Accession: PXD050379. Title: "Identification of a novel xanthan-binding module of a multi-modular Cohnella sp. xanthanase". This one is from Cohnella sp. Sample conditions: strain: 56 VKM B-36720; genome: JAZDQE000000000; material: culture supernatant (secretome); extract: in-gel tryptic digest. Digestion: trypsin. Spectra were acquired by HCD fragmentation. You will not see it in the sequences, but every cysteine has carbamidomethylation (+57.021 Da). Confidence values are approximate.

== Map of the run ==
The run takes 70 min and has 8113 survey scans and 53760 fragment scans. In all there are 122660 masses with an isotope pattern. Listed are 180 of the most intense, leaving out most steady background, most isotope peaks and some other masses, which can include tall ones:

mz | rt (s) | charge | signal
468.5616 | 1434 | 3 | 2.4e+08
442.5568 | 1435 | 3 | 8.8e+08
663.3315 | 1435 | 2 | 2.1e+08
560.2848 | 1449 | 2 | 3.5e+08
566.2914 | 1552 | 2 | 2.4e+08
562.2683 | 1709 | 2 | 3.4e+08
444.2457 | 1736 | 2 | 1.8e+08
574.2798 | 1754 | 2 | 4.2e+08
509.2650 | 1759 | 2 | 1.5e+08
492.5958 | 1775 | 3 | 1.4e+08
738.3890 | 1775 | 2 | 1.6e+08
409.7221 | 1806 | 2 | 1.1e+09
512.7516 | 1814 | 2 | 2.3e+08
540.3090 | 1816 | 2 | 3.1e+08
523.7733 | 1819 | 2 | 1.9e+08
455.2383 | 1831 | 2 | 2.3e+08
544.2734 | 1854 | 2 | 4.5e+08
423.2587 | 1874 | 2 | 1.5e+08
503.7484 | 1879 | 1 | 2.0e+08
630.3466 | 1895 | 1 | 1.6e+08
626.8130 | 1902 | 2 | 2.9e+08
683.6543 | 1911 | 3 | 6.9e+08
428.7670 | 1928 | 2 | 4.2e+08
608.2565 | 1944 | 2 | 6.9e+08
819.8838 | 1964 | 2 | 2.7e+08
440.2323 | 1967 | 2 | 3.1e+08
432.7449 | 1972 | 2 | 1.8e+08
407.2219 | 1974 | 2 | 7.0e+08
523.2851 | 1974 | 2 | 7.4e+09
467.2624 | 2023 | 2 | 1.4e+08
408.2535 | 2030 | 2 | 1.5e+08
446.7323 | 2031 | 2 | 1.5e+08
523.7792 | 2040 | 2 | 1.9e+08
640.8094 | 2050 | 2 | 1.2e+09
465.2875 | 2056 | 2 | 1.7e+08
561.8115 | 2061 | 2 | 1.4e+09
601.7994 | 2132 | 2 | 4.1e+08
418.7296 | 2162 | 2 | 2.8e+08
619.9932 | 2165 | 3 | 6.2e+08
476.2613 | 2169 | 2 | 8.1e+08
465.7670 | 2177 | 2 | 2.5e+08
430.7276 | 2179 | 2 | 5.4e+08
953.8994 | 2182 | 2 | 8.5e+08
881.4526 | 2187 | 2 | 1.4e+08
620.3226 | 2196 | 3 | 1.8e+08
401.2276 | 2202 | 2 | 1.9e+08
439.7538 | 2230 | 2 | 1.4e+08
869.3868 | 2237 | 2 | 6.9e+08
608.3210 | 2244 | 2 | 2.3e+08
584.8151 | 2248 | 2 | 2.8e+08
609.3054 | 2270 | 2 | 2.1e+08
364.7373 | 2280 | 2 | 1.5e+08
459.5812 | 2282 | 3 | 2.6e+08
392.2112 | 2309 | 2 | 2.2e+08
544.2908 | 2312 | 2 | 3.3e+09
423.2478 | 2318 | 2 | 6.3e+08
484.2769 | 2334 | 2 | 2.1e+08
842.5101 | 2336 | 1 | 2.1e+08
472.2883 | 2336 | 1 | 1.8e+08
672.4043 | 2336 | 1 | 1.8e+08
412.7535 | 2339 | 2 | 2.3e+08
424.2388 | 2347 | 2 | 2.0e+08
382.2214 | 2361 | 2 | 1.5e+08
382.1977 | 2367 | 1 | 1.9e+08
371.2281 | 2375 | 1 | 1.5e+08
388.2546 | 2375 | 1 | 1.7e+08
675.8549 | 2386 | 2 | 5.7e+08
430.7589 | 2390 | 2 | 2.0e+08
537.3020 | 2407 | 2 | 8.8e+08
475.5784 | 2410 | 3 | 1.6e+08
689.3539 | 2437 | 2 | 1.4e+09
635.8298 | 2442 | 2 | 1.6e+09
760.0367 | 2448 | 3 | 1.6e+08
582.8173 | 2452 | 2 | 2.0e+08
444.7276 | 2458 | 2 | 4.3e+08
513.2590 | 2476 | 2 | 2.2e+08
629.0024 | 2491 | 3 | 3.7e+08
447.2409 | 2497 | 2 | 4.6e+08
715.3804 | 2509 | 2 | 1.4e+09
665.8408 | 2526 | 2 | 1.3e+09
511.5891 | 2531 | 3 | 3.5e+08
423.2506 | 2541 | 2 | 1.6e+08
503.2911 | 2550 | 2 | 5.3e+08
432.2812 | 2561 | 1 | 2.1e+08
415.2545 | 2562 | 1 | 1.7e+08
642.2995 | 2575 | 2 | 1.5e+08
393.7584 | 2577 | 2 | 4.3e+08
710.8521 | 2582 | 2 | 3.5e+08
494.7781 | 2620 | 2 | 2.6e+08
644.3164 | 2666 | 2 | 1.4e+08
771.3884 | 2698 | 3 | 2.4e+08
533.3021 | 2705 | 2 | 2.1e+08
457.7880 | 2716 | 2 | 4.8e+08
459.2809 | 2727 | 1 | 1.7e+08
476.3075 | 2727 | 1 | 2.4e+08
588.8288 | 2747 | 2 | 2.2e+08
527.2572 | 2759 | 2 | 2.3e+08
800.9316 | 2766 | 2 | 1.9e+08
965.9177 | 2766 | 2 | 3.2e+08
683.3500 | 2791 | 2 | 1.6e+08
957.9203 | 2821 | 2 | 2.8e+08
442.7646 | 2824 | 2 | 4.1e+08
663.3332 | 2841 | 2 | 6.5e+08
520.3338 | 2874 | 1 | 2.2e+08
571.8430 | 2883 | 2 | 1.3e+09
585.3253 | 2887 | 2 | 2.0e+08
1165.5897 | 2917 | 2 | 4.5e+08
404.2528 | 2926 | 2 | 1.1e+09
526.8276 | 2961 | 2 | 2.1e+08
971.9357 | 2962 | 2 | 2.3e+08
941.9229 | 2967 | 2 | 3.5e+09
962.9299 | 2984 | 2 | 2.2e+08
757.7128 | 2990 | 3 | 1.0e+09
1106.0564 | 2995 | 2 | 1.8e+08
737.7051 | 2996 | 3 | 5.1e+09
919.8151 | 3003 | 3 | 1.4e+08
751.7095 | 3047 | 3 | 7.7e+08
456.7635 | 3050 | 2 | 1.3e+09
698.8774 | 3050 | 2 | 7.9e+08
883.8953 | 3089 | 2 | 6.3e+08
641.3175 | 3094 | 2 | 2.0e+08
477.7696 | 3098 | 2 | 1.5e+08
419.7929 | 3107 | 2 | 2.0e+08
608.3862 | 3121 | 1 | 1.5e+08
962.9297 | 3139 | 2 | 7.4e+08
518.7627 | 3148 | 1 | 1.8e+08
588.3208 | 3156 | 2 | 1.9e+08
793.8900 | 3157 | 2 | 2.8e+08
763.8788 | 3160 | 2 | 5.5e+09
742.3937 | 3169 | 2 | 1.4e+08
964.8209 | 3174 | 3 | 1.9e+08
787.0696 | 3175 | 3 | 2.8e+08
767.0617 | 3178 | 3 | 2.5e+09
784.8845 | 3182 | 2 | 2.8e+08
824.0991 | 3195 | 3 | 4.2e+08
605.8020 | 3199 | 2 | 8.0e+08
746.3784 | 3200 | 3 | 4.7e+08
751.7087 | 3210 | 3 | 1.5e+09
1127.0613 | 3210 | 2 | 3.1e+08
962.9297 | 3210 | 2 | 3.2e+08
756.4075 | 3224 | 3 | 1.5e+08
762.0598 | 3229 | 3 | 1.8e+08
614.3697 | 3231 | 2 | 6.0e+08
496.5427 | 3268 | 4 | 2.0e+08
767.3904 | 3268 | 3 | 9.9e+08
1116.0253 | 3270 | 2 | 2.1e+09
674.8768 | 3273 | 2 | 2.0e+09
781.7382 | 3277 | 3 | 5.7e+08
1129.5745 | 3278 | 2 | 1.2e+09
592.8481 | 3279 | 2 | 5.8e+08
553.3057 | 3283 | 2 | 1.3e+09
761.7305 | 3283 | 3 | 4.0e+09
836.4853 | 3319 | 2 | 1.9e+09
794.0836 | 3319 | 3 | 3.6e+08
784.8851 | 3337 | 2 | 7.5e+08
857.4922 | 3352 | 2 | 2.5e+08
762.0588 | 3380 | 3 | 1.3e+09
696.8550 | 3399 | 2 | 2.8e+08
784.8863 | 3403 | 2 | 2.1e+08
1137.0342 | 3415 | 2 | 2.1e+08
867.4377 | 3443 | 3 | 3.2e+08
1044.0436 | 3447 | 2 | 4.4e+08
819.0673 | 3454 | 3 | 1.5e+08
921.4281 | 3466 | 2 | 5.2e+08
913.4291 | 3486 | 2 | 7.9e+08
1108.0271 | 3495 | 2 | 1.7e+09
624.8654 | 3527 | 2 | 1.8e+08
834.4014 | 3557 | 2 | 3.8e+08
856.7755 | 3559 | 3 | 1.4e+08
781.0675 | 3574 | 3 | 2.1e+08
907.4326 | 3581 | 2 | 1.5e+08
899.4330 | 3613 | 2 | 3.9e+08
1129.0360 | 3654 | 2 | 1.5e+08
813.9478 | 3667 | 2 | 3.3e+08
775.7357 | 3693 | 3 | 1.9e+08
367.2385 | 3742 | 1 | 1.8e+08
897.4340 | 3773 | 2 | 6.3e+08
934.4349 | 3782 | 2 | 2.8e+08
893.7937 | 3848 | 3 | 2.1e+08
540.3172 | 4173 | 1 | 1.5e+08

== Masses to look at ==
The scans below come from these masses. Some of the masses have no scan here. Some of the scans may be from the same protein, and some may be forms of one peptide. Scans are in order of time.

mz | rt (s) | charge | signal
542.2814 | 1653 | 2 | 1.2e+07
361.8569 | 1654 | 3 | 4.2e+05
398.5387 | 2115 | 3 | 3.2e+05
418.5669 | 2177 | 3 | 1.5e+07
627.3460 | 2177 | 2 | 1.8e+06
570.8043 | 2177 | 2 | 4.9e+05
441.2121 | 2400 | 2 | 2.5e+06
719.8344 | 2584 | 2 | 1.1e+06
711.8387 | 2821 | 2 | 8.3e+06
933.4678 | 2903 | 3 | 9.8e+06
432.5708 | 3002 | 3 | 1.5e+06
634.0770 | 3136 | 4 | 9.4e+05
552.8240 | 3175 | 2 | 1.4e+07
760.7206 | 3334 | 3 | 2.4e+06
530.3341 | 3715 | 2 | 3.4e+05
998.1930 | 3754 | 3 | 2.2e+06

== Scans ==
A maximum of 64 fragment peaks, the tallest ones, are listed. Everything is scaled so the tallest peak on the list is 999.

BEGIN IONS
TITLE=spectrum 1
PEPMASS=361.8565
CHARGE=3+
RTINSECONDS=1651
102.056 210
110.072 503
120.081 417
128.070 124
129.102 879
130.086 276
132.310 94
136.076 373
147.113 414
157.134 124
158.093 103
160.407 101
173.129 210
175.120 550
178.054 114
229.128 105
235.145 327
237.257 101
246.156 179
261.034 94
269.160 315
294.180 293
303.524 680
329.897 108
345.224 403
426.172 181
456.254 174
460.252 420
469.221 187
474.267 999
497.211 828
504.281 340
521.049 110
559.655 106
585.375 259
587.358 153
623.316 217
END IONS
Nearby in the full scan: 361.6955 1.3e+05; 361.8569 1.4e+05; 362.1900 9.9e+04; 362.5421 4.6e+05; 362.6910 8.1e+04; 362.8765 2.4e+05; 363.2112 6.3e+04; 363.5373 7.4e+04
Peptide: HSSNALEVAR
ID confidence: confident, 99%
Could also be: n/a
Source protein: Homocysteine synthase (KB449_21880, A0ABT6TLA0, Cohnella hashimotonis)
Fragment matches:
E immonium	102.056
H immonium	110.072
y1-NH3	158.093
y1	175.120
y2-NH3	229.128
y2	246.156
y5(2+)	294.180
y3	345.224
b4	426.172
y4-H2O	456.254
y4	474.267
b5	497.211
y5	587.358

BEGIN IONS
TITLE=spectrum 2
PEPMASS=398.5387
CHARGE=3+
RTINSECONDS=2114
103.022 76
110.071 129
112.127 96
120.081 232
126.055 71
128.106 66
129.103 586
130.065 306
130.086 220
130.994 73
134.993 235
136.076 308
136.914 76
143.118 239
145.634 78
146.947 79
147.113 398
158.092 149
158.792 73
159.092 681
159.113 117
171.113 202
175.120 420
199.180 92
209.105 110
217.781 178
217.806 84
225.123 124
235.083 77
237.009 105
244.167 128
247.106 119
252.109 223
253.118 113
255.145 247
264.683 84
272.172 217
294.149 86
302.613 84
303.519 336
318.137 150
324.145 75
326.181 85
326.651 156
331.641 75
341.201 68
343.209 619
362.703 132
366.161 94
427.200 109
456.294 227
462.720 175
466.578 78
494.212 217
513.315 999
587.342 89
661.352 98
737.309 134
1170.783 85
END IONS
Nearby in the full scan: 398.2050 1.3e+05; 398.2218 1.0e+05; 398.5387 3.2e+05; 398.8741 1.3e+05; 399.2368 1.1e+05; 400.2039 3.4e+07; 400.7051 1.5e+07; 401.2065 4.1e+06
Peptide: NHANGWGIAPR selected as M+1
ID confidence: confident, 99%
Could also be: n/a
Source protein: Phosphodiester glycosidase family protein (KB449_26525, A0ABT6TRV6, Cohnella hashimotonis)
Fragment matches:
H immonium	110.071
internal GI-CO	143.118
y1-NH3	158.092
W immonium	159.092
internal GI	171.113
y1	175.120
internal HA	209.105
b2-NH3	235.083
b2	252.109
y2-NH3	255.145
y2	272.172
y3-NH3	326.181
b6-H2O(2+)	331.641
y3	343.209
y4	456.294
b5	494.212
y5	513.315
b7	737.309

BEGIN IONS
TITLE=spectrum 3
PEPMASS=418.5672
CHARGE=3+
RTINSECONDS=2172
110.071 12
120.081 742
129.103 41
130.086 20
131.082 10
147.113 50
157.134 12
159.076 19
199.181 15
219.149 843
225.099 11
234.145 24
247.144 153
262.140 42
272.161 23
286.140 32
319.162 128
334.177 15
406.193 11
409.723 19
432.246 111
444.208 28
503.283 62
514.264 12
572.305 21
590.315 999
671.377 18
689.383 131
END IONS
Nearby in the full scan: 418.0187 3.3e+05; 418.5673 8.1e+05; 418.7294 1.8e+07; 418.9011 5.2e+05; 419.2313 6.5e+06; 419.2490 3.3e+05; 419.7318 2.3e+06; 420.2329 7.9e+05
Peptide: LLSHLANVGDSK
ID confidence: probable, 90%
Could also be: n/a
Source protein: Homocysteine synthase (KB449_21880, A0ABT6TLA0, Cohnella hashimotonis)
Fragment matches:
H immonium	110.071
y1-H2O	129.103
y1-NH3	130.086
y1	147.113
a2	199.181
y2	234.145
y4	406.193
y10(2+)	514.264

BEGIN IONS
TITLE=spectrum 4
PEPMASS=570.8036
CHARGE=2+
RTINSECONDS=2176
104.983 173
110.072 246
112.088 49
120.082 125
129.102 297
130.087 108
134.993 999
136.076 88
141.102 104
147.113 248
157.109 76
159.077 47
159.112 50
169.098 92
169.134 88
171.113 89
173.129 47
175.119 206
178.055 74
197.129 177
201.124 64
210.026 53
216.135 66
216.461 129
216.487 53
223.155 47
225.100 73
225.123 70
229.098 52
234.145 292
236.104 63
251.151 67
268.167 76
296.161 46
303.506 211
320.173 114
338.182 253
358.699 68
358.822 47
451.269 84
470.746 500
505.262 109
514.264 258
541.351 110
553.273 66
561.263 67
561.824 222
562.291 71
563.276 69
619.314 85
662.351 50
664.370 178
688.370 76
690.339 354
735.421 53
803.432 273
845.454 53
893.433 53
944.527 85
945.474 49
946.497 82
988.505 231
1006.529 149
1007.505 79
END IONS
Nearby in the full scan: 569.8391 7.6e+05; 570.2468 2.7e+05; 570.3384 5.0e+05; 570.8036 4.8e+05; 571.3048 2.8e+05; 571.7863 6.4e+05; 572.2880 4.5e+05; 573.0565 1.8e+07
Against scan 3, this peptide measures about 113.09 Da lighter. The two peak together, so the shorter may have broken off the longer in the ion source. Recurring here: scan 3's y1, y2 and y10(2+).
Peptide: LSHLANVGDSK
ID confidence: confident, 99%
Could also be: n/a
Source protein: Homocysteine synthase (KB449_21880, A0ABT6TLA0, Cohnella hashimotonis)
Fragment matches:
H immonium	110.072
y1-H2O	129.102
y1-NH3	130.087
y1	147.113
a2	173.129
b2	201.124
y2-H2O	216.135
y2	234.145
b3-H2O	320.173
b3	338.182
b4	451.269
y9(2+)	470.746
y5	505.262
y10(2+)	514.264
precursor-NH3(2+)	562.291
y6	619.314
y7	690.339
b7	735.421
y8	803.432

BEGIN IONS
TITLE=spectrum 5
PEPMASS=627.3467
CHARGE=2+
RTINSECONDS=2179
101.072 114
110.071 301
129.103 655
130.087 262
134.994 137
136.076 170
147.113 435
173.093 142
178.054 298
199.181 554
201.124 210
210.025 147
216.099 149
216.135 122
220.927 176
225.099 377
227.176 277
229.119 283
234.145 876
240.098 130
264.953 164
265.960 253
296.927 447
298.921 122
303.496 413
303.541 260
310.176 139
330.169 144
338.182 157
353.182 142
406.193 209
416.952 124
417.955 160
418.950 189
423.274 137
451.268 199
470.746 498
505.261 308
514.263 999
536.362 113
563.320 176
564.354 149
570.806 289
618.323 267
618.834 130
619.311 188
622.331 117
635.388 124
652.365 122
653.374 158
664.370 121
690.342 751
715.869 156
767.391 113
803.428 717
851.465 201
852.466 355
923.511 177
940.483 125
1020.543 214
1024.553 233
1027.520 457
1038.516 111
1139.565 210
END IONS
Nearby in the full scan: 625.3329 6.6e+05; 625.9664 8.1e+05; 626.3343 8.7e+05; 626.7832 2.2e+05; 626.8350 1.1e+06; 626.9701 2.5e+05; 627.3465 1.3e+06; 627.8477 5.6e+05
Same neutral mass as scan 3, at another charge and at about the same time. Shared peaks include that scan's y1, y2, y4 and y10(2+).
Peptide: LLSHLANVGDSK
ID confidence: confident, 99%
Could also be: n/a
Source protein: Homocysteine synthase (KB449_21880, A0ABT6TLA0, Cohnella hashimotonis)
Fragment matches:
H immonium	110.071
y1-H2O	129.103
y1-NH3	130.087
y1	147.113
a2	199.181
internal LS	201.124
y2-H2O	216.135
internal SH	225.099
b2	227.176
y2	234.145
internal LSH	338.182
y4	406.193
a4	423.274
b4	451.268
y9(2+)	470.746
y5	505.261
y10(2+)	514.263
b5	564.354
y11(2+)	570.806
precursor-NH3(2+)	618.834
y6	619.311
b6	635.388
y7	690.342
y8	803.428
y9	940.483
b10	1020.543
y10	1027.520

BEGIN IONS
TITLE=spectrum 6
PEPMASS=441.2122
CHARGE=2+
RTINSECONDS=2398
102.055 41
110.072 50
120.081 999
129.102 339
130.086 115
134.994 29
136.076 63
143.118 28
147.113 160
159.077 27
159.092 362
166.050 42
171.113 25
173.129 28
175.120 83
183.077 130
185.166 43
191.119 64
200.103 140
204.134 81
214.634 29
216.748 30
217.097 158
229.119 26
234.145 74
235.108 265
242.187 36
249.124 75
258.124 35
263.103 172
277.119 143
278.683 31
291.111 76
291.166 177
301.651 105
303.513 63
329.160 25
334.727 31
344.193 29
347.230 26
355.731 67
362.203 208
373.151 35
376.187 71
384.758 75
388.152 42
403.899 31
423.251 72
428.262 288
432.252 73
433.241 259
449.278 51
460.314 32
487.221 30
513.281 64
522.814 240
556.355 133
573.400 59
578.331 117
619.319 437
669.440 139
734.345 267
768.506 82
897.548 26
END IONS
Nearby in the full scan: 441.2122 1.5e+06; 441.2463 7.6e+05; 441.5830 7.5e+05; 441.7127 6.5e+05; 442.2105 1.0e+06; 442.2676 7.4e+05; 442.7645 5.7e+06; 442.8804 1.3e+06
Peptide: FDWAASGK
ID confidence: confident, 99%
Could also be: n/a
Source protein: Homocysteine synthase (KB449_21880, A0ABT6TLA0, Cohnella hashimotonis)
Fragment matches:
F immonium	120.081
y1-H2O	129.102
y1-NH3	130.086
y1	147.113
internal AS	159.077
W immonium	159.092
y2	204.134
a2	235.108
internal WA	258.124
b2	263.103
y3	291.166
y6-NH3(2+)	301.651
internal WAA	329.160
y4-H2O	344.193
y4	362.203
internal DWA	373.151
y5	433.241
y6	619.319
y7	734.345

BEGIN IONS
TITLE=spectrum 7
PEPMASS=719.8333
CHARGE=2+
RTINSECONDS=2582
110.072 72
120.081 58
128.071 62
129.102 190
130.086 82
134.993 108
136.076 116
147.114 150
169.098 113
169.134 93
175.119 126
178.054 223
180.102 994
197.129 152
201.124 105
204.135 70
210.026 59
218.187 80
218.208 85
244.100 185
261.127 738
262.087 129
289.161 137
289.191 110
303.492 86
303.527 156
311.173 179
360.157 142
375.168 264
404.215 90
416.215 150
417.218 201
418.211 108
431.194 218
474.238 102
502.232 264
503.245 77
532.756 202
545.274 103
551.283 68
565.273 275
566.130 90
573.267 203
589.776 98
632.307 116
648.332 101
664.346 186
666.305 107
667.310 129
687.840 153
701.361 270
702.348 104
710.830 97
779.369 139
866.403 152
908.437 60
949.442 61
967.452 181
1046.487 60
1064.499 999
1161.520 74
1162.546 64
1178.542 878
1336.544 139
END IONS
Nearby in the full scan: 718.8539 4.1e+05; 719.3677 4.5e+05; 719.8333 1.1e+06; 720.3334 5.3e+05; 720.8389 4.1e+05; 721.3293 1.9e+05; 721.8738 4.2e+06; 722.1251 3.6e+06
Peptide: LM(+15.99)NPTSDVFENR
ID confidence: confident, 99%
Could also be: n/a
Source protein: Homocysteine synthase (KB449_21880, A0ABT6TLA0, Cohnella hashimotonis)
Fragment matches:
F immonium	120.081
y1	175.119
b2-CH4SO	197.129
b2	261.127
internal M(+15.99)N	262.087
y2	289.161
b3-CH4SO	311.173
b3	375.168
y3	418.211
y9(2+)	532.756
a5	545.274
y4	565.273
b5	573.267
y10(2+)	589.776
y5	664.346
precursor-CH4SO(2+)	687.840
precursor-H2O(2+)	710.830
y6	779.369
y7	866.403
y8-H2O	949.442
y8	967.452
y9-H2O	1046.487
y9	1064.499
y10-NH3	1161.520
y10	1178.542

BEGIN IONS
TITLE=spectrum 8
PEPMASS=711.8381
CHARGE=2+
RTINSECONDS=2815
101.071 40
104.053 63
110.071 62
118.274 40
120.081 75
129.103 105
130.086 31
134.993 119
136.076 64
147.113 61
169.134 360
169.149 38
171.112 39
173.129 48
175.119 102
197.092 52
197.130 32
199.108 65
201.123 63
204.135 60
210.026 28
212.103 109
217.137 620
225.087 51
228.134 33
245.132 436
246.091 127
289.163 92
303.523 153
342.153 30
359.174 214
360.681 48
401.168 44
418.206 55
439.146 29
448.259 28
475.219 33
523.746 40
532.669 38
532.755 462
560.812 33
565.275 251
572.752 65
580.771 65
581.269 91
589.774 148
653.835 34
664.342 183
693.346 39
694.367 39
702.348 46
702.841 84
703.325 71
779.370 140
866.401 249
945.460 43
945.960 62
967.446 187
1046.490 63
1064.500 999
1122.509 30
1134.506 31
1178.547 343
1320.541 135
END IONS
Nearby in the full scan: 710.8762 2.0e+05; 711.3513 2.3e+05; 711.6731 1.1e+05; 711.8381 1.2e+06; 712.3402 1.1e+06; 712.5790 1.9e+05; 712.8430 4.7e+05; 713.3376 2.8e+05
Against scan 7, the neutral mass is about 15.99 Da lighter. Shared peaks include that scan's y5, y6, y7, y8, y9, y9(2+), y10 and y10(2+). Moved by the same mass: scan 7's b2 to 245.132, b3 to 359.174.
Peptide: LMNPTSDVFENR
ID confidence: confident, 99%
Could also be: n/a
Source protein: Homocysteine synthase (KB449_21880, A0ABT6TLA0, Cohnella hashimotonis)
Fragment matches:
M immonium	104.053
F immonium	120.081
internal PT-CO	171.112
y1	175.119
internal PT	199.108
internal NP	212.103
a2	217.137
b2	245.132
internal MN	246.091
y2	289.163
b3-NH3	342.153
b3	359.174
internal PTSD	401.168
y3	418.206
y8-H2O(2+)	475.219
y9-H2O(2+)	523.746
y9(2+)	532.755
y4	565.275
y10-H2O(2+)	580.771
y10-NH3(2+)	581.269
y10(2+)	589.774
y5	664.342
precursor-H2O(2+)	702.841
precursor-NH3(2+)	703.325
y6	779.370
y7	866.401
y8	967.446
y9-H2O	1046.490
y9	1064.500
b10	1134.506
y10	1178.547

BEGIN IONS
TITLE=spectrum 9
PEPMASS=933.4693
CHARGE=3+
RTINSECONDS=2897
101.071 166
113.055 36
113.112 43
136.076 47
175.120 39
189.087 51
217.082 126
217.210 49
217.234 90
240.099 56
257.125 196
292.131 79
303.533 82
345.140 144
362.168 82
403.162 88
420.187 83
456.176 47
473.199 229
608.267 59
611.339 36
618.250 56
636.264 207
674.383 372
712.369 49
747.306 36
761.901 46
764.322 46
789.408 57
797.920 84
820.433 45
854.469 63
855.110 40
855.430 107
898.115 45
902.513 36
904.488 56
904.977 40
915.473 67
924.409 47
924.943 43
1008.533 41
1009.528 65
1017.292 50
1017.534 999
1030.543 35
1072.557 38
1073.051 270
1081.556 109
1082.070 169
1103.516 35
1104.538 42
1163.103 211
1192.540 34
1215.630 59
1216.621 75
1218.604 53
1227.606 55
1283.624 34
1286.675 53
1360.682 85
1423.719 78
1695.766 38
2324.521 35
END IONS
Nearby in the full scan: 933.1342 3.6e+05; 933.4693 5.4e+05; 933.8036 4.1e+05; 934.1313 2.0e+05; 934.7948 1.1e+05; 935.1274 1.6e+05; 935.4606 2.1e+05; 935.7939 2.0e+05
Peptide: SEQQYQPETLAVHAGQQIDPTTLSR selected as M+1
ID confidence: confident, 99%
Could also be: n/a
Source protein: Homocysteine synthase (KB449_21880, A0ABT6TLA0, Cohnella hashimotonis)
Fragment matches:
Q immonium	101.071
Y immonium	136.076
y1	175.120
a2	189.087
b2	217.082
internal QQ	257.125
internal QY	292.131
b3	345.140
internal QQY	420.187
b4-NH3	456.176
b4	473.199
a5	608.267
internal PETLAV	611.339
b5-H2O	618.250
b5	636.264
y6	674.383
y13(2+)	712.369
b6-NH3	747.306
y14(2+)	761.901
b6	764.322
y7	789.408
y17(2+)	904.488
y19-H2O(2+)	1008.533
y19(2+)	1017.534
y9	1030.543
y20-H2O(2+)	1072.557
y20-NH3(2+)	1073.051
y20(2+)	1081.556
y21(2+)	1163.103
y11	1215.630
y22-NH3(2+)	1218.604
y12	1286.675
y13	1423.719

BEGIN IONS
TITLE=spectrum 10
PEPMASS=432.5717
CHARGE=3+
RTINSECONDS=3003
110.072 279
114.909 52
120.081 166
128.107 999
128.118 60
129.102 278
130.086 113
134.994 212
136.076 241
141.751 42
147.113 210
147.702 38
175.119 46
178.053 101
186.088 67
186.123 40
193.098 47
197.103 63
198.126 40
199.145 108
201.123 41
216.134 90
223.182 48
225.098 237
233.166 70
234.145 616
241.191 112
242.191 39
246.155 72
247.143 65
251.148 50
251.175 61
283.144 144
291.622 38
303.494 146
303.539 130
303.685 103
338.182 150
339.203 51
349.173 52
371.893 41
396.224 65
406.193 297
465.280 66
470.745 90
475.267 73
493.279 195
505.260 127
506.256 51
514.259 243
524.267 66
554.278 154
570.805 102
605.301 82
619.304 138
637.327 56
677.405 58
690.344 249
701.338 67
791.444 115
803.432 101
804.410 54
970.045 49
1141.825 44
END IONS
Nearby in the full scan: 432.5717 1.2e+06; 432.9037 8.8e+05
Relative to scan 3, this peptide measures about 42.01 Da heavier. Recurring here: that scan's y1, y2, y4 and y10(2+).
Peptide: (+42.01)-LLSHLANVGDSK
ID confidence: probable, 85%
Could also be: other [unlikely, 15%]
Source protein: Homocysteine synthase (KB449_21880, A0ABT6TLA0, Cohnella hashimotonis)
Fragment matches:
H immonium	110.072
a1	128.107
y1-H2O	129.102
y1-NH3	130.086
y1	147.113
internal AN	186.088
internal SH-CO	197.103
internal LS	201.123
y2-H2O	216.134
internal SH	225.098
y2	234.145
a2	241.191
b4(2+)	247.143
b2-H2O	251.175
b5(2+)	303.685
internal LSH	338.182
b6(2+)	339.203
y3	349.173
b7(2+)	396.224
y4	406.193
a4	465.280
y9(2+)	470.745
b4-H2O	475.267
b4	493.279
y5	505.260
y10(2+)	514.259
y11(2+)	570.805
y6	619.304
b6	677.405
y7	690.344
b7	791.444
y8	803.432

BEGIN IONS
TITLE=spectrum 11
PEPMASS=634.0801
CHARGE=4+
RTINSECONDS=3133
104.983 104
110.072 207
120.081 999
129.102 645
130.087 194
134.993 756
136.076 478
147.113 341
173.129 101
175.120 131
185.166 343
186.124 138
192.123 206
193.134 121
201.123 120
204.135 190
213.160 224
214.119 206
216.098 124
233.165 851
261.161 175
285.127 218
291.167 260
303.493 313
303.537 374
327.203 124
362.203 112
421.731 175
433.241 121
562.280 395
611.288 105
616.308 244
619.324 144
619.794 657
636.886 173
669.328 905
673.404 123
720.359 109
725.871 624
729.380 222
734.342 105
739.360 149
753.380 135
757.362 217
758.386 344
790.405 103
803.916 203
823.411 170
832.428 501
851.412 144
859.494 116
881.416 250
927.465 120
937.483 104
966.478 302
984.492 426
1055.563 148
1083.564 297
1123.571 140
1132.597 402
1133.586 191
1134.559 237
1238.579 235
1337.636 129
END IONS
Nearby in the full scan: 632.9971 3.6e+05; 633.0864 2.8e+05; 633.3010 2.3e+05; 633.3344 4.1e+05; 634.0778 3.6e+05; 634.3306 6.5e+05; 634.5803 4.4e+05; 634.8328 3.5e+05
Against scan 6, the neutral mass is about 1651.88 Da heavier. The peaks in common include scan 6's y1, y2, y3, y4, y5, y6 and y7.
Peptide: FIGGHGTSIGGVIVDGGKFDWAASGK
ID confidence: confident, 99%
Could also be: n/a
Source protein: Homocysteine synthase (KB449_21880, A0ABT6TLA0, Cohnella hashimotonis)
Fragment matches:
H immonium	110.072
F immonium	120.081
y1-H2O	129.102
y1-NH3	130.087
y1	147.113
internal SI-CO	173.129
internal VI-CO	185.166
y2-H2O	186.124
internal SI	201.123
y2	204.135
internal VI	213.160
internal GGV	214.119
internal ASG	216.098
a2	233.165
b2	261.161
y3	291.167
internal IGGV	327.203
y4	362.203
y5	433.241
y11(2+)	562.280
y12-NH3(2+)	611.288
y6	619.324
y12(2+)	619.794
y13(2+)	669.328
y22(3+)	720.359
y14(2+)	725.871
y7	734.342
b8	757.362
y24(3+)	758.386
y16(2+)	803.916
y17-H2O(2+)	823.411
y17(2+)	832.428
y8	881.416
b10	927.465
b11-H2O	966.478
b11	984.492
a12	1055.563
b12	1083.564
y12	1238.579
y13	1337.636

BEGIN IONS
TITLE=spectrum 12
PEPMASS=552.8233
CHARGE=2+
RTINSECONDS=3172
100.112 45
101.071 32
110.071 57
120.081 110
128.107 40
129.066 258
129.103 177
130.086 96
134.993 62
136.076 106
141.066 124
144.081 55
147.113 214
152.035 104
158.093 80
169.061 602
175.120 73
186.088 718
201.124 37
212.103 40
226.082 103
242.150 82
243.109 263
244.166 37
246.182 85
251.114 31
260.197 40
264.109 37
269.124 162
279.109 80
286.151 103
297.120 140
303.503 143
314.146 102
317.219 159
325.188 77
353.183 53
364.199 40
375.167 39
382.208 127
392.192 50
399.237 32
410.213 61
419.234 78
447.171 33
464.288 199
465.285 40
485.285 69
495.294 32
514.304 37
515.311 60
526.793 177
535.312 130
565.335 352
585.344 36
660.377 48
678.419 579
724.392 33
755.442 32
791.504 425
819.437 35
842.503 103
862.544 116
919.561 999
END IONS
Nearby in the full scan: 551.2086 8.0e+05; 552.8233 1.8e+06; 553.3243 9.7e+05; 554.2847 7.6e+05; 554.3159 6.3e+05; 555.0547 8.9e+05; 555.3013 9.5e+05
Peptide: GQGAILTFGIK
ID confidence: confident, 99%
Could also be: n/a
Source protein: Homocysteine synthase (KB449_21880, A0ABT6TLA0, Cohnella hashimotonis)
Fragment matches:
Q immonium	101.071
F immonium	120.081
internal GA	129.066
y1-H2O	129.103
y1-NH3	130.086
y1	147.113
a2	158.093
b2-NH3	169.061
b2	186.088
b3-NH3	226.082
internal GAI	242.150
b3	243.109
y2	260.197
a4	286.151
b4-NH3	297.120
b4	314.146
y3	317.219
y4	464.288
y10-H2O(2+)	515.311
y5	565.335
y6	678.419
y7	791.504
y8	862.544
y9	919.561

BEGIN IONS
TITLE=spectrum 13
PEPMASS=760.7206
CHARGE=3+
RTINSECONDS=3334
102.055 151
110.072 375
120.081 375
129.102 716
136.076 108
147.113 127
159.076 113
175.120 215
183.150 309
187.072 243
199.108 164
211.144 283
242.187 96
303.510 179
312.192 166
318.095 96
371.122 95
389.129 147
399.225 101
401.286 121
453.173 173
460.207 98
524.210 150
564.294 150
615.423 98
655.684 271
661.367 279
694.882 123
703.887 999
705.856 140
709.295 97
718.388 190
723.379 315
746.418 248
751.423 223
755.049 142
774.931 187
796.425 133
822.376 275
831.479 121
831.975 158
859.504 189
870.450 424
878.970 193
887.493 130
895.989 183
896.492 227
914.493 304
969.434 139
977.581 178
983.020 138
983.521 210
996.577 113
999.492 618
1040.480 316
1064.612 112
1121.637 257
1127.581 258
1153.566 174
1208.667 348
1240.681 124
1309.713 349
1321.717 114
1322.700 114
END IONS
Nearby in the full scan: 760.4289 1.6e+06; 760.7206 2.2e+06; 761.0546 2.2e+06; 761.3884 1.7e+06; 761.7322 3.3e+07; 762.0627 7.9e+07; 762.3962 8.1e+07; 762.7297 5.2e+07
Peptide: DAEHAANLFALKEFGNIYTR
ID confidence: confident, 99%
Could also be: n/a
Source protein: Homocysteine synthase (KB449_21880, A0ABT6TLA0, Cohnella hashimotonis)
Fragment matches:
E immonium	102.055
H immonium	110.072
F immonium	120.081
Y immonium	136.076
a2	159.076
y1	175.120
b2	187.072
b4	453.173
b5	524.210
y9(2+)	564.294
y17(3+)	655.684
b13(2+)	705.856
b7	709.295
y6	723.379
precursor-NH3(3+)	755.049
b8	822.376
y7	870.450
y15(2+)	878.970
y16(2+)	914.493
b9	969.434
y17(2+)	983.020
y17(2+) M+1	983.521
y8	999.492
b10	1040.480
y9	1127.581
b11	1153.566
y10	1240.681
Probably mixed in: ADSDVEILNPDLHIATLASGAR, charge 3, m/z 760.06; its peaks: b4 389.129, y8 746.418, y9 859.504, y13 1321.717

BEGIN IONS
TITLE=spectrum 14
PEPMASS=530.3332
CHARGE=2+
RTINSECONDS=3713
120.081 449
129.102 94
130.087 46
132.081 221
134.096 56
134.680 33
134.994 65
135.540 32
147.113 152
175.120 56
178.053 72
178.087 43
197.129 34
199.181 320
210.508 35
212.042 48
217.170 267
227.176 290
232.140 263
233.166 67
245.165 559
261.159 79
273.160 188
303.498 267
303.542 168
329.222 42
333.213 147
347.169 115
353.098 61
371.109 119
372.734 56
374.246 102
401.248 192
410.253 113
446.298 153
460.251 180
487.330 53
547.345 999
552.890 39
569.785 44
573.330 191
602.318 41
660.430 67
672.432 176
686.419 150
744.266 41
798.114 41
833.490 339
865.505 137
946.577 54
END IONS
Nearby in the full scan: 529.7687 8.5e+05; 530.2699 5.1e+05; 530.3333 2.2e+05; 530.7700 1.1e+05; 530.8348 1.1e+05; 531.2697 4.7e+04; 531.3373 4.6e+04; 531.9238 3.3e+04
Peptide: ILFLIIDGR
ID confidence: possible, 50%
Could also be: ILFLLIDGR [possible, 50%]
Mass alone cannot separate the I and L versions.
Source protein: Phosphodiester glycosidase family protein (KB449_26525, A0ABT6TRV6, Cohnella hashimotonis)
Fragment matches (top candidate):
F immonium	120.081
y1	175.120
a2	199.181
b2	227.176
y2	232.140
y3	347.169
b3	374.246
y4	460.251
b4	487.330
y5	573.330
y6	686.419
y7	833.490
y8	946.577

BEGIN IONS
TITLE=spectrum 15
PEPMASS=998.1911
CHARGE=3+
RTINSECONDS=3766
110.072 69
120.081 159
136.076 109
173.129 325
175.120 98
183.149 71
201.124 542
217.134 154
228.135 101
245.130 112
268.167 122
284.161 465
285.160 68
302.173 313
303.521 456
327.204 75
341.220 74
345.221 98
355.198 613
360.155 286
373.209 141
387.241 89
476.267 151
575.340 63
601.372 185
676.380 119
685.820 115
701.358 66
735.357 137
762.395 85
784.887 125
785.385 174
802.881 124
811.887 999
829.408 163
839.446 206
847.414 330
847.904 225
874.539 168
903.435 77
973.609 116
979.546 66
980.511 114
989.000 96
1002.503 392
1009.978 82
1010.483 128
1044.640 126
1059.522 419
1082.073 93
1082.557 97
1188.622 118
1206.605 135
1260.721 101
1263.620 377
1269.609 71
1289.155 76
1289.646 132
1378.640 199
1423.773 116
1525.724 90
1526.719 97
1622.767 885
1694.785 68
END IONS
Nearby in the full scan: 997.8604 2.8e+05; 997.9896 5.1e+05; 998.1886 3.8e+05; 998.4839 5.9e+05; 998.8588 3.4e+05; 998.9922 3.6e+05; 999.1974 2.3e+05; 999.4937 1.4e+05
Peptide: FPGLTTPDPSYHGVVYSEAVGPIAYIIK selected as M+1
ID confidence: probable, 90%
Could also be: n/a
Source protein: Homocysteine synthase (KB449_21880, A0ABT6TLA0, Cohnella hashimotonis)
Fragment matches:
H immonium	110.072
F immonium	120.081
Y immonium	136.076
a2	217.134
b2	245.130
b13(2+)	685.820
b14(2+)	735.357
b15(2+)	784.887
b15(2+) M+1	785.385
b8	829.408
y8	874.539
y9	973.609
b19(2+)	1009.978
b19(2+) M+1	1010.483
y10	1044.640
b20(2+)	1059.522
y20(2+)	1082.073
y12	1260.721
y24(2+)	1289.155
y24(2+) M+1	1289.646
y13	1423.773

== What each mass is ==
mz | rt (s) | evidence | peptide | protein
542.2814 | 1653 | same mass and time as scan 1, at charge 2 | HSSNALEVAR | Homocysteine synthase (A0ABT6TLA0)
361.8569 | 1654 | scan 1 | HSSNALEVAR | Homocysteine synthase (A0ABT6TLA0)
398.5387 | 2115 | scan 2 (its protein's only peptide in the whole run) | NHANGWGIAPR selected as M+1 | Phosphodiester glycosidase family protein (A0ABT6TRV6) (rests on one peptide)
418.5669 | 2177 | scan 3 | LLSHLANVGDSK | Homocysteine synthase (A0ABT6TLA0)
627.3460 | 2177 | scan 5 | LLSHLANVGDSK | Homocysteine synthase (A0ABT6TLA0)
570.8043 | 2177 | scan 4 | LSHLANVGDSK | Homocysteine synthase (A0ABT6TLA0)
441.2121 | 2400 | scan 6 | FDWAASGK | Homocysteine synthase (A0ABT6TLA0)
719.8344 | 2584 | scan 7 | LM(+15.99)NPTSDVFENR | Homocysteine synthase (A0ABT6TLA0)
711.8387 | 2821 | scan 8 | LMNPTSDVFENR | Homocysteine synthase (A0ABT6TLA0)
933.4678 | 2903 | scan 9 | SEQQYQPETLAVHAGQQIDPTTLSR selected as M+1 | Homocysteine synthase (A0ABT6TLA0)
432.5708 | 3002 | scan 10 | (+42.01)-LLSHLANVGDSK | Homocysteine synthase (A0ABT6TLA0)
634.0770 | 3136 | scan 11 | FIGGHGTSIGGVIVDGGKFDWAASGK | Homocysteine synthase (A0ABT6TLA0)
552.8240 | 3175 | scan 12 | GQGAILTFGIK | Homocysteine synthase (A0ABT6TLA0)
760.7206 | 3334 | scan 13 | DAEHAANLFALKEFGNIYTR | Homocysteine synthase (A0ABT6TLA0)
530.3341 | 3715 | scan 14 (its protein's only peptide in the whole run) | ILFLIIDGR (I or L uncertain) | Phosphodiester glycosidase family protein (A0ABT6TRV6) (rests on one peptide)
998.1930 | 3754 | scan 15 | FPGLTTPDPSYHGVVYSEAVGPIAYIIK selected as M+1 | Homocysteine synthase (A0ABT6TLA0)

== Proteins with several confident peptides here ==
- Scans 1, 3, 4, 5, 6, 7, 8, 9, 10, 11, 12, 13 and 15: 10 peptides of Homocysteine synthase (KB449_21880, A0ABT6TLA0, Cohnella hashimotonis). These scans cover residues 2-26, 40-71, 210-263, 298-307, 339-349 and 364-375 of its 429 residues.
- Scans 2 and 14: 2 peptides of Phosphodiester glycosidase family protein (KB449_26525, A0ABT6TRV6, Cohnella hashimotonis). These scans cover residues 224-234 and 245-253 of its 342 residues.